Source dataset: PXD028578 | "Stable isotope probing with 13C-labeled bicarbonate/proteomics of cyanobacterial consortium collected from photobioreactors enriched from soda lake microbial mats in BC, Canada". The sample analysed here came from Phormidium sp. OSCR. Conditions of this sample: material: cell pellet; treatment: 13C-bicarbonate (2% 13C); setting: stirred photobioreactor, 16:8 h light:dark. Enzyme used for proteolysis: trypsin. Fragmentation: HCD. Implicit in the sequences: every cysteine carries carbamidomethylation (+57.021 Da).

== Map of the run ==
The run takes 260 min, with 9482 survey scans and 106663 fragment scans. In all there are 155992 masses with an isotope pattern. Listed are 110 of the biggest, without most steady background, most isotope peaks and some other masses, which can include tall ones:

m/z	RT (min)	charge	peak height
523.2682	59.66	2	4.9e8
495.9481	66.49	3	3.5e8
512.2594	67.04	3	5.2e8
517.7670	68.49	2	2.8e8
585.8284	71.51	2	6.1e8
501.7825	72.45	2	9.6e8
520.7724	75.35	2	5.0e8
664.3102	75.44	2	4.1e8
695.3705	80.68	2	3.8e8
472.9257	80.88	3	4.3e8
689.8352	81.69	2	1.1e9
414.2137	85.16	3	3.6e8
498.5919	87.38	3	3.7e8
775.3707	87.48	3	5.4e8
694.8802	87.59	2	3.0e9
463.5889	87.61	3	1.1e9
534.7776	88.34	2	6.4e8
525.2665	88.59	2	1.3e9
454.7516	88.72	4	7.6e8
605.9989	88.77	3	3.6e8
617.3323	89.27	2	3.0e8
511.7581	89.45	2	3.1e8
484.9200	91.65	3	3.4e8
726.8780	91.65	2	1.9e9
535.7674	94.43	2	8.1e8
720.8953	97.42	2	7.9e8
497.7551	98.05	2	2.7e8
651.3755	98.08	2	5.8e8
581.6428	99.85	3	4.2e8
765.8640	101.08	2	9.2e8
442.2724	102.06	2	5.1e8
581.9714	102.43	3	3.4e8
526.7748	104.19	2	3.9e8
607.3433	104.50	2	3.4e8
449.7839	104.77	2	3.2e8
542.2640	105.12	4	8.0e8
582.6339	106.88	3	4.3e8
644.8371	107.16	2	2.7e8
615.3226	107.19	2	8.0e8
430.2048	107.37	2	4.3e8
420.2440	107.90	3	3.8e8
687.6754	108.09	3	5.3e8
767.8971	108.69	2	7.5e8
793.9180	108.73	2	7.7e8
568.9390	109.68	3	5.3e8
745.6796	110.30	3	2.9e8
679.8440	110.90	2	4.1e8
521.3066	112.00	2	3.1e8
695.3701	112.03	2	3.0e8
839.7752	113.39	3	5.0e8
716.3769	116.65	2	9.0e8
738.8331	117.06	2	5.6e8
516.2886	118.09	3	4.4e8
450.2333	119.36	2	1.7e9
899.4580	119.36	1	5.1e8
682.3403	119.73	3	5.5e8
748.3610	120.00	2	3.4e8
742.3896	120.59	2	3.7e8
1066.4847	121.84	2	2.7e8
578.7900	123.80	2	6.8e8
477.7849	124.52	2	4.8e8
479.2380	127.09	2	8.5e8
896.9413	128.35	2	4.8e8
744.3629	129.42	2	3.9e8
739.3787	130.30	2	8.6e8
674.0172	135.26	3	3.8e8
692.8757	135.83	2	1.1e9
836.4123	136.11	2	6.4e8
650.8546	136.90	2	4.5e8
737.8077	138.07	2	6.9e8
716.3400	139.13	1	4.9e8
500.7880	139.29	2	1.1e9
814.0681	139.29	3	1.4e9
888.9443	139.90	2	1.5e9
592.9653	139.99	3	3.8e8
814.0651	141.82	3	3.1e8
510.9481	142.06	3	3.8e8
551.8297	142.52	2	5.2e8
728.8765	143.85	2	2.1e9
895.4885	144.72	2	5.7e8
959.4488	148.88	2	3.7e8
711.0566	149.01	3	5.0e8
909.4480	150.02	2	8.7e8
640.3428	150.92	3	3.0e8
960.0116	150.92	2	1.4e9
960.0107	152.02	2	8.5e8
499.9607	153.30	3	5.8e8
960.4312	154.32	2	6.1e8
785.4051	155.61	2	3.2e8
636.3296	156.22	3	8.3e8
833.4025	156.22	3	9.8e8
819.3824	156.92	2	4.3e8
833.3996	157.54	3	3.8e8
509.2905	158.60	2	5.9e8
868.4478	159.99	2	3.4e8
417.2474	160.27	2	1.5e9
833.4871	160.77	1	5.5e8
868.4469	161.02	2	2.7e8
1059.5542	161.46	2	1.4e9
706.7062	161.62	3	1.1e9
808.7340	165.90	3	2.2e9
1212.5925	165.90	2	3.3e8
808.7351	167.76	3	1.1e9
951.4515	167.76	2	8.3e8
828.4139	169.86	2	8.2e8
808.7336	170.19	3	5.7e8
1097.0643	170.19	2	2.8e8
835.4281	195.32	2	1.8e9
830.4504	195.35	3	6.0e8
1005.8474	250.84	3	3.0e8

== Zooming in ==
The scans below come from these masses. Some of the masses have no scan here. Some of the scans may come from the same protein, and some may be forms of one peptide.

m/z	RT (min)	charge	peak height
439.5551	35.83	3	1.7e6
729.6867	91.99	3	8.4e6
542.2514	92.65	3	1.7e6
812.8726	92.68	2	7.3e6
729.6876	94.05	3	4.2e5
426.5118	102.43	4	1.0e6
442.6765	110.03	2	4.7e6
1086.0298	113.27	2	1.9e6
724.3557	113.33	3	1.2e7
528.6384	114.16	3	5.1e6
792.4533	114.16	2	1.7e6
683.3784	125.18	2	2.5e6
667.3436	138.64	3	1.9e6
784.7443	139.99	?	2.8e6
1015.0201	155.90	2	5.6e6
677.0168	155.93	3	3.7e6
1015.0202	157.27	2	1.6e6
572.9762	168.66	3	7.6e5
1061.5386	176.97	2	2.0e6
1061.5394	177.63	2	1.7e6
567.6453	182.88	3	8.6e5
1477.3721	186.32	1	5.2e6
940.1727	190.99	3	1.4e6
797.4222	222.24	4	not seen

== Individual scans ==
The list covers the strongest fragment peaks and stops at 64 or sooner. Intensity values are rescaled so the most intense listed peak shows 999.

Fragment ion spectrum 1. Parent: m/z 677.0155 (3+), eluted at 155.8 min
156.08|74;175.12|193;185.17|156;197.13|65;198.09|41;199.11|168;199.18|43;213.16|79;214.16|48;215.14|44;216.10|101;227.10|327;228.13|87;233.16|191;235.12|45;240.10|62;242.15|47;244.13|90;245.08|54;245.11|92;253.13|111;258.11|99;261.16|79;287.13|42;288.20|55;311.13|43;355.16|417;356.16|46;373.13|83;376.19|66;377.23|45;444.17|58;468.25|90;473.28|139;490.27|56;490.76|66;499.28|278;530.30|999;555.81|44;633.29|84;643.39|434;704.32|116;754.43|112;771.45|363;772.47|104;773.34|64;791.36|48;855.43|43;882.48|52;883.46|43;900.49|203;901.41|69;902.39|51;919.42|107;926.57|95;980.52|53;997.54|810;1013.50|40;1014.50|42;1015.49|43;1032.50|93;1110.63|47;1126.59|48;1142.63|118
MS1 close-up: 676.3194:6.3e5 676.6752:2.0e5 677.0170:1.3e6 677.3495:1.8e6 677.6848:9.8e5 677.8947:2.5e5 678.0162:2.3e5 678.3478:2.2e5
Top candidate: FLDEQASQLPEQLGGQIR
Match probability: 0.99
Fragment assignments:
175.12: y1
198.09: int. SQ-H2O
199.11: int. PE-CO
214.16: int. QL-CO
216.10: int. SQ
227.10: int. PE
228.13: int. LGG
233.16: a2
240.10: int. EQ-H2O
242.15: int. QL
245.08: int. DE
258.11: int. EQ
261.16: b2
287.13: int. QAS
288.20: y2
355.16: int. PEQ
373.13: int. DEQ
376.19: b3
444.17: int. DEQA
468.25: int. QLPE
473.28: y4
490.27: y9-H2O(2+)
490.76: y9-NH3(2+)
499.28: y9(2+)
530.30: y5
555.81: y10(2+)
633.29: b5
643.39: y6
704.32: b6
754.43: y7-NH3
771.45: y7
773.34: b7-H2O
791.36: b7
882.48: y8-H2O
883.46: y8-NH3
900.49: y8
902.39: b8-NH3
919.42: b8
980.52: y9-NH3
997.54: y9
1032.50: b9
1110.63: y10

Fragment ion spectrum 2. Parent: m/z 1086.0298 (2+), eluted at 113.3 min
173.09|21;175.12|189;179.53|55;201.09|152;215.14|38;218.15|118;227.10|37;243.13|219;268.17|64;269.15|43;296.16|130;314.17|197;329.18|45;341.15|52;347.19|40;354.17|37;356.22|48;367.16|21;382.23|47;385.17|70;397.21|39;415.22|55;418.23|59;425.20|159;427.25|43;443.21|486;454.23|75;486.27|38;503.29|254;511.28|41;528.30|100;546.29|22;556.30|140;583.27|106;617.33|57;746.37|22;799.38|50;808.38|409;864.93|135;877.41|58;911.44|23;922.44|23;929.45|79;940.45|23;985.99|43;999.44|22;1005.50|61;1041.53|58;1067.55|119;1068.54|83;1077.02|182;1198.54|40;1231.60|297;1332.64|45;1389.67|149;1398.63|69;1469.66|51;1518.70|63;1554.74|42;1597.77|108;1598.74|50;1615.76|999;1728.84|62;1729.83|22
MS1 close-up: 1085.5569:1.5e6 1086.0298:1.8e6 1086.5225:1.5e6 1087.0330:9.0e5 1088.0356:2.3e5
Top candidate: unidentified

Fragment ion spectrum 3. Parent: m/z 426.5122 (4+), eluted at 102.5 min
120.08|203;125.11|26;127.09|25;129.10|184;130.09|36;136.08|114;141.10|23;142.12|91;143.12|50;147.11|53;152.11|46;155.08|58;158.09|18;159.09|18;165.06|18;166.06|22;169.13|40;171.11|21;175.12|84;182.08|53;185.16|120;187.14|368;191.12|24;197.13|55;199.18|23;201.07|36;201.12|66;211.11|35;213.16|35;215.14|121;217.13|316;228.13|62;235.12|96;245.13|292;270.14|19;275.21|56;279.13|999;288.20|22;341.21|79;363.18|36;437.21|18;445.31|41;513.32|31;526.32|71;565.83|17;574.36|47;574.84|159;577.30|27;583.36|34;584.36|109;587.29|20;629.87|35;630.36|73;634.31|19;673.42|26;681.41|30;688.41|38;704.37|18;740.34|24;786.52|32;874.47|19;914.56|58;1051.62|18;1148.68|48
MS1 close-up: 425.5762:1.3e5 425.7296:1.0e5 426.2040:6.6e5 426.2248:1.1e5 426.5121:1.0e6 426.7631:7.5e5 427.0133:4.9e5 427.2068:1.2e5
Top candidate: LTIVQPHQIVEAVKK
Match probability: 0.99
Fragment assignments:
129.10: y1-H2O
130.09: y1-NH3
147.11: y1
187.14: a2
197.13: b2-H2O
215.14: b2
275.21: y2
363.18: int. QPH
445.31: y4
526.32: y9(2+)
565.83: y10-H2O(2+)
574.36: y5
574.84: y10(2+)
629.87: b11(2+)
630.36: y11-NH3(2+)
673.42: y6
688.41: y12(2+)
704.37: int. PHQIVE
786.52: y7
914.56: y8
1051.62: y9
1148.68: y10

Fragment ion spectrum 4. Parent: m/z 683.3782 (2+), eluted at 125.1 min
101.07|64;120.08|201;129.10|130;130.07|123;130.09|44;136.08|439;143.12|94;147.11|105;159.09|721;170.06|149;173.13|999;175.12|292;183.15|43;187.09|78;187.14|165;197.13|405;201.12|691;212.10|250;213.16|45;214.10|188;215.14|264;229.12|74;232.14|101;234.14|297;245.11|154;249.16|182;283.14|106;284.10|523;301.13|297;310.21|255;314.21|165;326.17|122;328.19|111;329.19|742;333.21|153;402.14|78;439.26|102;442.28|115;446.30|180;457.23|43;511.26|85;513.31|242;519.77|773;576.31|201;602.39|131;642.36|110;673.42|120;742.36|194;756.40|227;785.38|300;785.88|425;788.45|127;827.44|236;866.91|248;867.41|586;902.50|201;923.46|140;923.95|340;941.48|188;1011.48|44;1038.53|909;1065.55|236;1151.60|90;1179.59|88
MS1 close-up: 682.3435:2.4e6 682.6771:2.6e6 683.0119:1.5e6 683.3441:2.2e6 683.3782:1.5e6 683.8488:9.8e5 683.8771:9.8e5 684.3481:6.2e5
Top candidate: LTLPNANEALPGR
Match probability: 0.99
Fragment assignments:
175.12: y1
187.14: a2
197.13: b2-H2O
215.14: b2
232.14: y2
283.14: int. PNA
310.21: b3-H2O
329.19: y3
442.28: y4
511.26: y10-NH3(2+)
513.31: y5
519.77: y10(2+)
576.31: y11(2+)
642.36: y6
756.40: y7
827.44: y8
923.46: y9-H2O
941.48: y9
1038.53: y10

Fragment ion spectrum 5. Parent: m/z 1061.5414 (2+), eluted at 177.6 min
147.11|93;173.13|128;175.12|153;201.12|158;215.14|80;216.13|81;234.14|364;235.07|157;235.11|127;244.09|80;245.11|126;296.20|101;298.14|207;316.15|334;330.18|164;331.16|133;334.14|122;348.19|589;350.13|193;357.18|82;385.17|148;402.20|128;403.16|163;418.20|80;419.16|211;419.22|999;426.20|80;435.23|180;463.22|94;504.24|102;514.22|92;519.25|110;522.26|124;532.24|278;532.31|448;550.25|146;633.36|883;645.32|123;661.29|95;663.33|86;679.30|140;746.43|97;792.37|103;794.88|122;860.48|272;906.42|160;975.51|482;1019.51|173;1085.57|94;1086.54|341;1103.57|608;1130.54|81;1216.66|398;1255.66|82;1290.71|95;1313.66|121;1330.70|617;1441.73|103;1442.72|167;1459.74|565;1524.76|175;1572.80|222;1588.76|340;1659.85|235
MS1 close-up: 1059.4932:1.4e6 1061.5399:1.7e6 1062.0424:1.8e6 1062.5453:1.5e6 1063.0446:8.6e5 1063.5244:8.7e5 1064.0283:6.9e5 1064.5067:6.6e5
Top candidate: ISDFSLENLQKNVTLANSE
Match probability: 0.99
Fragment assignments:
173.13: a2
201.12: b2
215.14: int. TL
235.11: int. FS
244.09: int. EN
298.14: b3-H2O
316.15: b3
350.13: int. SDF
357.18: int. LEN
435.23: a4
463.22: b4
522.26: a5
532.24: b5-H2O
550.25: b5
645.32: b6-H2O
663.33: b6
792.37: b7
906.42: b8
975.51: y9
1019.51: b9
1085.57: y10-H2O
1086.54: y10-NH3
1103.57: y10
1130.54: b10-NH3
1216.66: y11
1313.66: y12-NH3
1330.70: y12
1441.73: y13-H2O
1442.72: y13-NH3
1459.74: y13
1572.80: y14
1659.85: y15

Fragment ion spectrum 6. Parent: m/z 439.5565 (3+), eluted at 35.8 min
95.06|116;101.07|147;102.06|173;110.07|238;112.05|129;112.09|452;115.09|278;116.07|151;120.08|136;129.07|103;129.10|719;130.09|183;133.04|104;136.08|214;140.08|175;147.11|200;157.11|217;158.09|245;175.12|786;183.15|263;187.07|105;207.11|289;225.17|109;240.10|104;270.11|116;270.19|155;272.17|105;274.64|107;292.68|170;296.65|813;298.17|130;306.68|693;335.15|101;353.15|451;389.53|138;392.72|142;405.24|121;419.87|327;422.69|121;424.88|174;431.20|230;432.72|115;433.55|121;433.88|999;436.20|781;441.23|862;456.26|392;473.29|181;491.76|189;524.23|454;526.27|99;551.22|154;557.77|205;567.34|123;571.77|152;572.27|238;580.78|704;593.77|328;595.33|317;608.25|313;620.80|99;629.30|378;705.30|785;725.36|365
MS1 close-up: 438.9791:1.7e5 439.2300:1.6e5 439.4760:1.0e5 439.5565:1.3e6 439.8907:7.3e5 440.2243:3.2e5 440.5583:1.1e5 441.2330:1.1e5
Top candidate: not identified

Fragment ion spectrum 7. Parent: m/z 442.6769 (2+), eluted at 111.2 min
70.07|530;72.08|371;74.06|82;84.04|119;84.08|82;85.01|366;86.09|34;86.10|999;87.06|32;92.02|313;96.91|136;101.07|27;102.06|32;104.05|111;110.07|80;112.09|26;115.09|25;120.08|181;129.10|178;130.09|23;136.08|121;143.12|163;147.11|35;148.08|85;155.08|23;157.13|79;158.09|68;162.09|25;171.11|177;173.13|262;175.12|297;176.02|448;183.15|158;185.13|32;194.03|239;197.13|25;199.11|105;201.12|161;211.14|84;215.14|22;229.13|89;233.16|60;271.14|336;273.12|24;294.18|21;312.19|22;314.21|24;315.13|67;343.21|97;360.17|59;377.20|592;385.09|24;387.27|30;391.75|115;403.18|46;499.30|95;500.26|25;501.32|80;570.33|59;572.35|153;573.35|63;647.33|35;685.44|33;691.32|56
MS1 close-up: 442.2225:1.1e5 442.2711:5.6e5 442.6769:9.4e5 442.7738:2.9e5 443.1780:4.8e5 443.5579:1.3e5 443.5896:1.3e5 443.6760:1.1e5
Top candidate: unknown
Seems to contain ions of: TPLANLVR, charge 2, m/z 442.27; its peaks: y1 175.12, b2 199.11, b3 312.19, y3 387.27, y4 501.32, y5 572.35, y6 685.44

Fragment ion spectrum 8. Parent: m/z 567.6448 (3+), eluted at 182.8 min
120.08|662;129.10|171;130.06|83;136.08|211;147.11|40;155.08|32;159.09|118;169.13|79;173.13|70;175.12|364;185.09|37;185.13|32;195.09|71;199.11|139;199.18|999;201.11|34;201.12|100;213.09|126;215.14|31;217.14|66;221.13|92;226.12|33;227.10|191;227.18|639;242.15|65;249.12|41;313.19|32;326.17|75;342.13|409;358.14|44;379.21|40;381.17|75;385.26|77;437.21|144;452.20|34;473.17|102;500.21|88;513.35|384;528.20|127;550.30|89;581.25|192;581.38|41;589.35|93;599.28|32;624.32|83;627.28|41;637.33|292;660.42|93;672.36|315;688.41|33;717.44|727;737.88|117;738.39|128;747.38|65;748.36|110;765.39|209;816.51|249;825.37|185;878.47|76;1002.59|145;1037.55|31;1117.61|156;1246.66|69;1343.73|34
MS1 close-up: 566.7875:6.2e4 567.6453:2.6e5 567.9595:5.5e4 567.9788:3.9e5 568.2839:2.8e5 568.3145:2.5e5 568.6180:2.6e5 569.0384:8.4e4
Top candidate: LLMPEDWVGFPLRK
Match probability: 0.99
Fragment assignments:
120.08: Imm-F
129.10: y1-H2O
147.11: y1
159.09: Imm-W
199.11: int. PE-CO
199.18: a2
227.10: int. PE
227.18: b2
342.13: int. PED
358.14: int. MPE
473.17: int. MPED
513.35: y4
627.28: int. PEDWV
660.42: y5
672.36: y11(2+)
717.44: y6
737.88: y12(2+)
816.51: y7
1002.59: y8
1117.61: y9
1246.66: y10

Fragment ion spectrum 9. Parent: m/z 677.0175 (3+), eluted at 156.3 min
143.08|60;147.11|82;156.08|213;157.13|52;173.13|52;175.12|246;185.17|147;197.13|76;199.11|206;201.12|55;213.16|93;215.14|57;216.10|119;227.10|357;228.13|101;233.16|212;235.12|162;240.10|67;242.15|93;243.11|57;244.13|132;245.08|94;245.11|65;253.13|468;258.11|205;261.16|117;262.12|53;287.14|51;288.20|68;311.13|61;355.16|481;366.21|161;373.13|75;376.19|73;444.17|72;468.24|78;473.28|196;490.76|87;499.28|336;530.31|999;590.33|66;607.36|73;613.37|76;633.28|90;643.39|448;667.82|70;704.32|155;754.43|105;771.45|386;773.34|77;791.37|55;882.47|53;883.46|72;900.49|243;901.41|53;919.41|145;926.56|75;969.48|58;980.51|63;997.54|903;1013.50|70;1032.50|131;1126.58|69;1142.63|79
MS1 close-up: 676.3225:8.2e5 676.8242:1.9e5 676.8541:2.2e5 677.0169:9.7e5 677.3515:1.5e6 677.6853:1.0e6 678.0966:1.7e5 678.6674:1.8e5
The same precursor as scan 1. Shared peaks include that scan's y2, y4, y5, y6, y7, y8, y9 and y9(2+).
Top candidate: FLDEQASQLPEQLGGQIR
Match probability: 0.99
Fragment assignments:
175.12: y1
199.11: int. PE-CO
216.10: int. SQ
227.10: int. PE
228.13: int. LGG
233.16: a2
240.10: int. EQ-H2O
242.15: int. QL
243.11: int. GGQ
245.08: int. DE
258.11: int. EQ
261.16: b2
287.14: int. QAS
288.20: y2
355.16: int. PEQ
373.13: int. DEQ
376.19: b3
444.17: int. DEQA
468.24: int. QLPE
473.28: y4
490.76: y9-NH3(2+)
499.28: y9(2+)
530.31: y5
633.28: b5
643.39: y6
704.32: b6
754.43: y7-NH3
771.45: y7
773.34: b7-H2O
882.47: y8-H2O
883.46: y8-NH3
900.49: y8
901.41: b8-H2O
919.41: b8
980.51: y9-NH3
997.54: y9
1032.50: b9

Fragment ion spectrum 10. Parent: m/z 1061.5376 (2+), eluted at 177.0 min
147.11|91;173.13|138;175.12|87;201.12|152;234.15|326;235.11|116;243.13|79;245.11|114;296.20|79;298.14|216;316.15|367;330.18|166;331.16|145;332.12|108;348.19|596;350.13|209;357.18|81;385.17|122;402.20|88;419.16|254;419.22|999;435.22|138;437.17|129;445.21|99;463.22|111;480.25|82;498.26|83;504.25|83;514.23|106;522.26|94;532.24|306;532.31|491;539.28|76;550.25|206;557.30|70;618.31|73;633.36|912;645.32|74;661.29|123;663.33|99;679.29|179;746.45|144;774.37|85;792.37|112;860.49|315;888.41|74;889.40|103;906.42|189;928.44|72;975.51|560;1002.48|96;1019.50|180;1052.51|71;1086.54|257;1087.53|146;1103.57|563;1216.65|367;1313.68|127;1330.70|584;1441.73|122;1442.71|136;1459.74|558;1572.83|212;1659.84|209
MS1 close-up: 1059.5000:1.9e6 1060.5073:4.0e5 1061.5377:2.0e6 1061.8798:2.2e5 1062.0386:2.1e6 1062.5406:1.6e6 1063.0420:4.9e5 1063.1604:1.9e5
Same precursor as scan 5. Recurring here: scan 5's b9, y9, y10, y11, y12, y13, y14 and y15.
Top candidate: ISDFSLENLQKNVTLANSE
Match probability: 0.99
Fragment assignments:
173.13: a2
201.12: b2
235.11: int. FS
243.13: int. LE
298.14: b3-H2O
316.15: b3
332.12: int. SDF-H2O
350.13: int. SDF
357.18: int. LEN
435.22: a4
437.17: int. SDFS
445.21: b4-H2O
463.22: b4
522.26: a5
532.24: b5-H2O
550.25: b5
645.32: b6-H2O
663.33: b6
774.37: b7-H2O
792.37: b7
888.41: b8-H2O
889.40: b8-NH3
906.42: b8
975.51: y9
1002.48: b9-NH3
1019.50: b9
1086.54: y10-NH3
1103.57: y10
1216.65: y11
1313.68: y12-NH3
1330.70: y12
1441.73: y13-H2O
1442.71: y13-NH3
1459.74: y13
1572.83: y14
1659.84: y15

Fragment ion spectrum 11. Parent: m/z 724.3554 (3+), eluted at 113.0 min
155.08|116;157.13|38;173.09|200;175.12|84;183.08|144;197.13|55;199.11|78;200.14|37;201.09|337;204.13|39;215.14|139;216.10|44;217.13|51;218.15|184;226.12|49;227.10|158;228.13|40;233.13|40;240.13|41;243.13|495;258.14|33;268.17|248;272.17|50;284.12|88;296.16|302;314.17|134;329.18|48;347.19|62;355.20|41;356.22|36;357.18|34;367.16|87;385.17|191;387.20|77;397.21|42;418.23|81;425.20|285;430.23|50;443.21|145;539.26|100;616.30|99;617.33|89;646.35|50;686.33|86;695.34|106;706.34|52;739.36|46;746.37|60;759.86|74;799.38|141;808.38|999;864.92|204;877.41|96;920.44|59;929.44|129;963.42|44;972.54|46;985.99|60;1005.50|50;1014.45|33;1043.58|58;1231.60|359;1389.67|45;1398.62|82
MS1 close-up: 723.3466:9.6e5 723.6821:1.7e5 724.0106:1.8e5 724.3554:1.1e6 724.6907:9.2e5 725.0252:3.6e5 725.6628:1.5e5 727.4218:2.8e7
Top candidate: no reliable match

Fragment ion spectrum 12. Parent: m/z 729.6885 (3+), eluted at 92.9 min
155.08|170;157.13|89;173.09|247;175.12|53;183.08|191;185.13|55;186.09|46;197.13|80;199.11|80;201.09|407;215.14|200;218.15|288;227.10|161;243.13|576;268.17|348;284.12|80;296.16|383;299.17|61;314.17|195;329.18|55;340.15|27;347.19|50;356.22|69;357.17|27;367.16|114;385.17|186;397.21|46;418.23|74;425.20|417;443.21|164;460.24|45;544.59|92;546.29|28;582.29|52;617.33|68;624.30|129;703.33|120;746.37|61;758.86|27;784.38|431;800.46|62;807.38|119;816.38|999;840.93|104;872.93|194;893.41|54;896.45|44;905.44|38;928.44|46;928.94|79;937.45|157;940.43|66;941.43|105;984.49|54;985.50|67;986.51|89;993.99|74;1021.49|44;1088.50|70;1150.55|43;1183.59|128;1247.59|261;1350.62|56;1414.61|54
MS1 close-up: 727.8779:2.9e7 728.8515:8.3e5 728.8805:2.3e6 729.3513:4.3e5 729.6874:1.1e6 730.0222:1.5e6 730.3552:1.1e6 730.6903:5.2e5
Top candidate: no peptide assigned

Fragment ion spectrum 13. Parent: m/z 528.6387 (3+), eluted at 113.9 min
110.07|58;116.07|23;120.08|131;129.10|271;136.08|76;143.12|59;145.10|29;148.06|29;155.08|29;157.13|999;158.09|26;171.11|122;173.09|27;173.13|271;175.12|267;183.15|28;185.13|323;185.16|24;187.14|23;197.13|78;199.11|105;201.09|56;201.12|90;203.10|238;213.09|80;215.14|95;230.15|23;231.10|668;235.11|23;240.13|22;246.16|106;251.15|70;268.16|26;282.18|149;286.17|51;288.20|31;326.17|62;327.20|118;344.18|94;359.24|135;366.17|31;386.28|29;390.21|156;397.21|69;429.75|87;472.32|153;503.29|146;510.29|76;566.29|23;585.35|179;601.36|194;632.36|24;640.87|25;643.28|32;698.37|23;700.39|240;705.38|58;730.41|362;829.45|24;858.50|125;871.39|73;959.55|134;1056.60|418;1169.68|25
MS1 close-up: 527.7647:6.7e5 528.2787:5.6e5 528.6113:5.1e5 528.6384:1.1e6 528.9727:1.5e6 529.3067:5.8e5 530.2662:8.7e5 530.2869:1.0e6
Top candidate: ALTELPTKEELIAR
Match probability: 0.99
Fragment assignments:
157.13: a2
158.09: y1-NH3
171.11: int. PT-CO
175.12: y1
185.13: b2
187.14: int. LT-CO
197.13: int. LT-H2O
199.11: int. PT
203.10: int. TE-CO
213.09: int. TE-H2O
215.14: int. LT
230.15: int. TK
231.10: int. TE
246.16: y2
268.16: b3-H2O
286.17: b3
326.17: int. LTE-H2O
327.20: int. PTK
344.18: int. LTE
359.24: y3
397.21: b4-H2O
429.75: y7(2+)
472.32: y4
510.29: b5-H2O
585.35: y10(2+)
601.36: y5
640.87: y11-H2O(2+)
698.37: int. PTKEEL
700.39: y12(2+)
730.41: y6
858.50: y7
959.55: y8
1056.60: y9
1169.68: y10

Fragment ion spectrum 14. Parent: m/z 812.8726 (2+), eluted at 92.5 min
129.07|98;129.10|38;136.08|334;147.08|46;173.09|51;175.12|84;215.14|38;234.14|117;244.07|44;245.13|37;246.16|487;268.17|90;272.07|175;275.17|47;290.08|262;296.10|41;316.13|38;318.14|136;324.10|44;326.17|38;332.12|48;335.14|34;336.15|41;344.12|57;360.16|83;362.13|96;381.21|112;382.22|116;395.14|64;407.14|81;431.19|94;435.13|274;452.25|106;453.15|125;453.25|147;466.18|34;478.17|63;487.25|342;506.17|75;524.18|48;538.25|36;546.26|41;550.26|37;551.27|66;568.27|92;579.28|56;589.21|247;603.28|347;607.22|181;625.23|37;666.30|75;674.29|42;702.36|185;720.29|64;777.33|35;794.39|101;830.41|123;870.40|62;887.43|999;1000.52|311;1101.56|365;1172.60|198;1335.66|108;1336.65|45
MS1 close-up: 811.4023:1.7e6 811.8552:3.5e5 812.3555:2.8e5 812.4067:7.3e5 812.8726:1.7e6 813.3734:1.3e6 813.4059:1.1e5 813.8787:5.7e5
Top candidate: ECYATIGQVGNADAR
Match probability: 0.99
Fragment assignments:
136.08: Imm-Y
173.09: int. AT
175.12: y1
215.14: int. TI
246.16: y2
272.07: b2-H2O
290.08: b2
296.10: int. CY-CO
318.14: int. YAT-H2O
324.10: int. CY
336.15: int. YAT
395.14: int. CYA
435.13: b3-H2O
453.15: b3
506.17: b4-H2O
524.18: b4
546.26: y5
603.28: y6
607.22: b5-H2O
625.23: b5
830.41: y8
870.40: y9-NH3
887.43: y9
1000.52: y10
1101.56: y11
1172.60: y12
1335.66: y13

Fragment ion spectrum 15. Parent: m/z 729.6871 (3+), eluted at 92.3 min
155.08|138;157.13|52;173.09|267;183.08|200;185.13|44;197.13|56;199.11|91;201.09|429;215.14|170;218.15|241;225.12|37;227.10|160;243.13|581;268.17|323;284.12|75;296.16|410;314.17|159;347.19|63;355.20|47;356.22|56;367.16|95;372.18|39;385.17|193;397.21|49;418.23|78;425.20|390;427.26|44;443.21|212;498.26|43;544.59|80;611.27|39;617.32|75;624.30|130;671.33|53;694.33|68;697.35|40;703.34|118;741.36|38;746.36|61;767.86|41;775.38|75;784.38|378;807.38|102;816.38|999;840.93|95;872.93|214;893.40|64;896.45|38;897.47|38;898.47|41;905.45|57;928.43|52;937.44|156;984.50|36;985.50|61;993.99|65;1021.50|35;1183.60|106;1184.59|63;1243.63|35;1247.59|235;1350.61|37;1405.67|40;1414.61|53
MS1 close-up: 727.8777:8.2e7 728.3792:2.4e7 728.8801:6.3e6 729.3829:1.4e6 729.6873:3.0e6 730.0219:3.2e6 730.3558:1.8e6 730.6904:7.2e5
Top candidate: not identified

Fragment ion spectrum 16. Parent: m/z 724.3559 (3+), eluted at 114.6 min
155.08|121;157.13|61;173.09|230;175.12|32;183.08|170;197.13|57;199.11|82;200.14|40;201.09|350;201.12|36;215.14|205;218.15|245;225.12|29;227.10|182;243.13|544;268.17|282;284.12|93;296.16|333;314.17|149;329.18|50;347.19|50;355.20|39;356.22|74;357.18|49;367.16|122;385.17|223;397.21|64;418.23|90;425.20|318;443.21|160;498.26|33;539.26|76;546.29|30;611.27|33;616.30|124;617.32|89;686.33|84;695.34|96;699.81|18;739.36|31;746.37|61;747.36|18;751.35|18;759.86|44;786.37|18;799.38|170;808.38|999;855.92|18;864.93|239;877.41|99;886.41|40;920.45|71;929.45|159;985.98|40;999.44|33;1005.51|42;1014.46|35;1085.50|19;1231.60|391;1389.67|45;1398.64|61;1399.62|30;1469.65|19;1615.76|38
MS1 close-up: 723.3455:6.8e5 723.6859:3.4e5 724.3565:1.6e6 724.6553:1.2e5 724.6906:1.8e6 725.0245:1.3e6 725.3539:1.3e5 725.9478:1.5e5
Top candidate: none found

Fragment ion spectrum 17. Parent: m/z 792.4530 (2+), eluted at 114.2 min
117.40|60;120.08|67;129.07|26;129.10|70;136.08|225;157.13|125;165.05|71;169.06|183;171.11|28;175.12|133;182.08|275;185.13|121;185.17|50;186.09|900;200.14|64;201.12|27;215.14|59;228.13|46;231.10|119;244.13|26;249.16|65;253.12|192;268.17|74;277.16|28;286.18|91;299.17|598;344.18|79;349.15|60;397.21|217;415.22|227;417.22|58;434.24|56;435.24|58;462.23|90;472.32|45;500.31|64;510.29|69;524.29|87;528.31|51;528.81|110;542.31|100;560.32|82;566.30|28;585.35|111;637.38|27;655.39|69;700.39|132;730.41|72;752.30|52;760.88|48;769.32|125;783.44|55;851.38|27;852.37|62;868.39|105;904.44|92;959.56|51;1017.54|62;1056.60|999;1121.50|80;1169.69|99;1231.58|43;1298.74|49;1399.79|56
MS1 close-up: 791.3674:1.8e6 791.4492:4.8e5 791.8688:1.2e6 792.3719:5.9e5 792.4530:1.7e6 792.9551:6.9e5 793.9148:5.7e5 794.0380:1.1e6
The same neutral mass as scan 13, at another charge and at about the same time. Shared peaks include scan 13's y1, y4, y6, y8, y9, y10, y10(2+) and y12(2+).
Top candidate: ALTELPTKEELIAR
Match probability: 0.99
Fragment assignments:
157.13: a2
175.12: y1
185.13: b2
268.17: b3-H2O
286.18: b3
344.18: int. LTE
397.21: b4-H2O
415.22: b4
472.32: y4
500.31: a5
510.29: b5-H2O
528.31: b5
528.81: y9(2+)
585.35: y10(2+)
700.39: y12(2+)
730.41: y6
783.44: precursor-H2O(2+)
959.56: y8
1056.60: y9
1169.69: y10
1298.74: y11
1399.79: y12

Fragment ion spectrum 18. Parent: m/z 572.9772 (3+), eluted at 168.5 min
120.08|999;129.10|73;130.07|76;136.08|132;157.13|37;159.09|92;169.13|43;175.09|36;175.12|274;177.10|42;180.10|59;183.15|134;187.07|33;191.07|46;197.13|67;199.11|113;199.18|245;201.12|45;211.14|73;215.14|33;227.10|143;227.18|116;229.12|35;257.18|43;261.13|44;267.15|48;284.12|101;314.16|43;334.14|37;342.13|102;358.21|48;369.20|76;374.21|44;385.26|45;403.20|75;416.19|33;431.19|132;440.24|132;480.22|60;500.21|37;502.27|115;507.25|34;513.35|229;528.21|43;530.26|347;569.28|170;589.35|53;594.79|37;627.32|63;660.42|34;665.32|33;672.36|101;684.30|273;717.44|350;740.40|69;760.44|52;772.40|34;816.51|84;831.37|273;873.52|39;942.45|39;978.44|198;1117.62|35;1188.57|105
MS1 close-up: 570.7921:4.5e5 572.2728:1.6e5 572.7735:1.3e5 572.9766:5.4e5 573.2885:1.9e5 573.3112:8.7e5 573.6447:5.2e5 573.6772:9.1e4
Against scan 8, the neutral mass is about 16.00 Da heavier. The peaks in common include that scan's b2, y4, y5, y6, y7, y9 and y11(2+).
Top candidate: LLM(ox)PEDWVGFPLRK
Match probability: 0.99
Fragment assignments:
120.08: Imm-F
129.10: y1-H2O
159.09: Imm-W
199.18: a2
227.18: b2
257.18: y4(2+)
342.13: int. PED
358.21: int. FPL
374.21: b3
513.35: y4
528.21: int. PEDW
660.42: y5
672.36: y11(2+)
717.44: y6
816.51: y7
1117.62: y9

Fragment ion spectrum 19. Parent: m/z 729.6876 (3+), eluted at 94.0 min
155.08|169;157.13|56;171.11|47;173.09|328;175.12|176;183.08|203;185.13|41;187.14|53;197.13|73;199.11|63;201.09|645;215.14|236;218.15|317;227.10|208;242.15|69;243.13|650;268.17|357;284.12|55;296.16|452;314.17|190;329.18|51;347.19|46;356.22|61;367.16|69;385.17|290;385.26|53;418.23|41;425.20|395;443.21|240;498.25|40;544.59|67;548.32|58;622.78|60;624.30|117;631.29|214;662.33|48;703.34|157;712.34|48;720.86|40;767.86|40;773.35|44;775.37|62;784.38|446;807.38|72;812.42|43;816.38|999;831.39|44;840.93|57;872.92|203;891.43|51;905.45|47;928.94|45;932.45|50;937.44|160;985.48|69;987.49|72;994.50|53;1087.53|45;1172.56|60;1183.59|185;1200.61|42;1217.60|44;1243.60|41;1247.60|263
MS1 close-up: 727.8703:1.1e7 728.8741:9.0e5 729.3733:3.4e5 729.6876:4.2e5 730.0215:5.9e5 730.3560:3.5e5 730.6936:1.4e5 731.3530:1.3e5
Top candidate: EAIELPEGTPEKM(ox)D(me)AQAEAK
Match probability: 0.50
Not ruled out: EAIELPEGTPE(me)KM(ox)DAQAEAK (prob. 0.25); EAIELPEGTPEK(me)M(ox)DAQAEAK (prob. 0.10)
Fragment assignments under the best match:
157.13: int. AI-CO
171.11: int. TP-CO
173.09: a2
183.08: b2-H2O
185.13: int. AI
199.11: int. TP
201.09: b2
215.14: int. IE-CO
218.15: y2
227.10: int. PE
243.13: int. IE
284.12: int. PEG
296.16: b3-H2O
314.17: b3
329.18: y3-H2O
347.19: y3
356.22: int. IEL
385.17: int. PEGT
418.23: y4
425.20: b4-H2O
443.21: b4
624.30: y11(2+)
703.34: y13(2+)
712.34: b13-H2O(2+)
767.86: y14(2+)
784.38: y15-CH4SO(2+)
807.38: y15-H2O(2+)
816.38: y15(2+)
840.93: y16-CH4SO(2+)
872.92: y16(2+)
905.45: y17-CH4SO(2+)
937.44: y17(2+)
1183.59: y11-CH4SO
1247.60: y11

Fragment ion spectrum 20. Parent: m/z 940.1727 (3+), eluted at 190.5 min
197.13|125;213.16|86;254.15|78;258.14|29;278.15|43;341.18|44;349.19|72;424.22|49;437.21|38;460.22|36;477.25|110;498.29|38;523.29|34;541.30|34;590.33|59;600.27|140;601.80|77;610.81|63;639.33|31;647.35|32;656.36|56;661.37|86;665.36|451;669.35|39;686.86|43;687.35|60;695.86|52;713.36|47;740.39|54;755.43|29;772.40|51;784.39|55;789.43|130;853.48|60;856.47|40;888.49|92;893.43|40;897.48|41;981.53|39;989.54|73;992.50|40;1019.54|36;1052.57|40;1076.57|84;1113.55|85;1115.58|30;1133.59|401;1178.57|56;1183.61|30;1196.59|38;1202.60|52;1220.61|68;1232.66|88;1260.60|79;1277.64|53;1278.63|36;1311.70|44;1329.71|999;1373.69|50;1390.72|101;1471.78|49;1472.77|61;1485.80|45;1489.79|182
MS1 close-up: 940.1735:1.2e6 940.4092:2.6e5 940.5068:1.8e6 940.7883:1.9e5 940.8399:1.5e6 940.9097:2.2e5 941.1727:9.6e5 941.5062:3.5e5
Top candidate: not identified

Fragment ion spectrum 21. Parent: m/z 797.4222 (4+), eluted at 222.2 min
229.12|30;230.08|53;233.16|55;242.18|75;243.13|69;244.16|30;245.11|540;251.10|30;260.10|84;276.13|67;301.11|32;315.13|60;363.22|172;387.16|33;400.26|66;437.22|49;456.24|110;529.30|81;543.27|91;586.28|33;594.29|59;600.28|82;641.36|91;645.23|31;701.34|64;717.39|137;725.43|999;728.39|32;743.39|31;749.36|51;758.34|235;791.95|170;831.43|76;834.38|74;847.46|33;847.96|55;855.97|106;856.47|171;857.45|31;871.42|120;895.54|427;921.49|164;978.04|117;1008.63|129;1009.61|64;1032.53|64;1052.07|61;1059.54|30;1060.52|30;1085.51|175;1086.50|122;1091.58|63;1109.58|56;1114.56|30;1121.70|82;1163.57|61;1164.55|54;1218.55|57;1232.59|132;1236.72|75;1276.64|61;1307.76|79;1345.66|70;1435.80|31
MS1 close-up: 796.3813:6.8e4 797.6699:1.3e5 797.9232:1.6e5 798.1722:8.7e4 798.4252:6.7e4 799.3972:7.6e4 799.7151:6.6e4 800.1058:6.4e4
Top candidate: LKVDGGASQNDFLMQFQADLLGIPVERPK
Match probability: 0.99
Fragment assignments:
229.12: int. DL
230.08: int. ND
242.18: b2
244.16: y2
260.10: int. MQ
276.13: int. QF
301.11: int. DGGA
315.13: int. QAD
363.22: y6(2+)
400.26: y3
529.30: y4
543.27: b11(2+)
641.36: b7
725.43: y6
728.39: b8
791.95: y14(2+)
847.46: y15-NH3(2+)
847.96: y15-NH3(2+) isotope
855.97: y15(2+)
856.47: y15(2+) isotope
895.54: y8
921.49: y16(2+)
978.04: y17(2+)
1008.63: y9
1085.51: b11
1121.70: y10
1232.59: b12
1236.72: y11
1307.76: y12
1345.66: b13
1435.80: y13

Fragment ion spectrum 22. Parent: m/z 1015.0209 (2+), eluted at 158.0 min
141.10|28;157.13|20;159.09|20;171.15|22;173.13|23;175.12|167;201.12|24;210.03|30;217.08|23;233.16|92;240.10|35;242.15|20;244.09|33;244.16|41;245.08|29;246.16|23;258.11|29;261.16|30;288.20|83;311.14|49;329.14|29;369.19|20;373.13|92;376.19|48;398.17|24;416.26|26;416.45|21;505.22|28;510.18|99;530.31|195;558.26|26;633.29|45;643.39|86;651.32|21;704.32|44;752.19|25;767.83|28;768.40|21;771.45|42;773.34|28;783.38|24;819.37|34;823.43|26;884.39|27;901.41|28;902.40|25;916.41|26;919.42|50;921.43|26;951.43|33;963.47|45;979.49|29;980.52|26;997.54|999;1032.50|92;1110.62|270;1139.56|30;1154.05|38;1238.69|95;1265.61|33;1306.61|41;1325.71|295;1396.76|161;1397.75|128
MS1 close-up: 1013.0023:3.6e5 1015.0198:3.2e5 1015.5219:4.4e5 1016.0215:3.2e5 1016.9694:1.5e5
Same neutral mass as scan 1, at another charge, but 2 min later. Recurring here: that scan's b9, y1, y2, y5, y6, y7, y9 and y10.
Top candidate: FLDEQASQLPEQLGGQIR
Match probability: 0.99
Fragment assignments:
175.12: y1
217.08: int. DE-CO
233.16: a2
240.10: int. EQ-H2O
242.15: int. QL
245.08: int. DE
258.11: int. EQ
261.16: b2
288.20: y2
311.14: int. EQA-H2O
329.14: int. EQA
373.13: int. DEQ
376.19: b3
416.26: y3
505.22: b4
530.31: y5
633.29: b5
643.39: y6
704.32: b6
771.45: y7
773.34: b7-H2O
901.41: b8-H2O
902.40: b8-NH3
919.42: b8
980.52: y9-NH3
997.54: y9
1032.50: b9
1110.62: y10
1238.69: y11
1325.71: y12
1396.76: y13

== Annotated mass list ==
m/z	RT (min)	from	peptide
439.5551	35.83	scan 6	unknown
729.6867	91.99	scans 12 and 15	unknown
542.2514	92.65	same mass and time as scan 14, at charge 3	ECYATIGQVGNADAR
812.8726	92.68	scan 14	ECYATIGQVGNADAR
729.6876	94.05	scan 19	EAIELPEGTPEKM(ox)D(me)AQAEAK (site uncertain)
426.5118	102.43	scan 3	LTIVQPHQIVEAVKK
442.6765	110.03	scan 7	unknown
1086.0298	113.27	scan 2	unknown
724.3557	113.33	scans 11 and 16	unknown
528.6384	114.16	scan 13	ALTELPTKEELIAR
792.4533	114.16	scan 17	ALTELPTKEELIAR
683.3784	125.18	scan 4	LTLPNANEALPGR
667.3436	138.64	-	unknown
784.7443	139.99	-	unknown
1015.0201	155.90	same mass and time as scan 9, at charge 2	FLDEQASQLPEQLGGQIR
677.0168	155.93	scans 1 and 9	FLDEQASQLPEQLGGQIR
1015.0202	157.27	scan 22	FLDEQASQLPEQLGGQIR
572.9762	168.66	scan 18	LLM(ox)PEDWVGFPLRK
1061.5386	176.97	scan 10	ISDFSLENLQKNVTLANSE
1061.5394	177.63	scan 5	ISDFSLENLQKNVTLANSE
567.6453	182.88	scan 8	LLMPEDWVGFPLRK
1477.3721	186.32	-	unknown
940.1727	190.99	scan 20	unknown
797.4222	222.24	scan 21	LKVDGGASQNDFLMQFQADLLGIPVERPK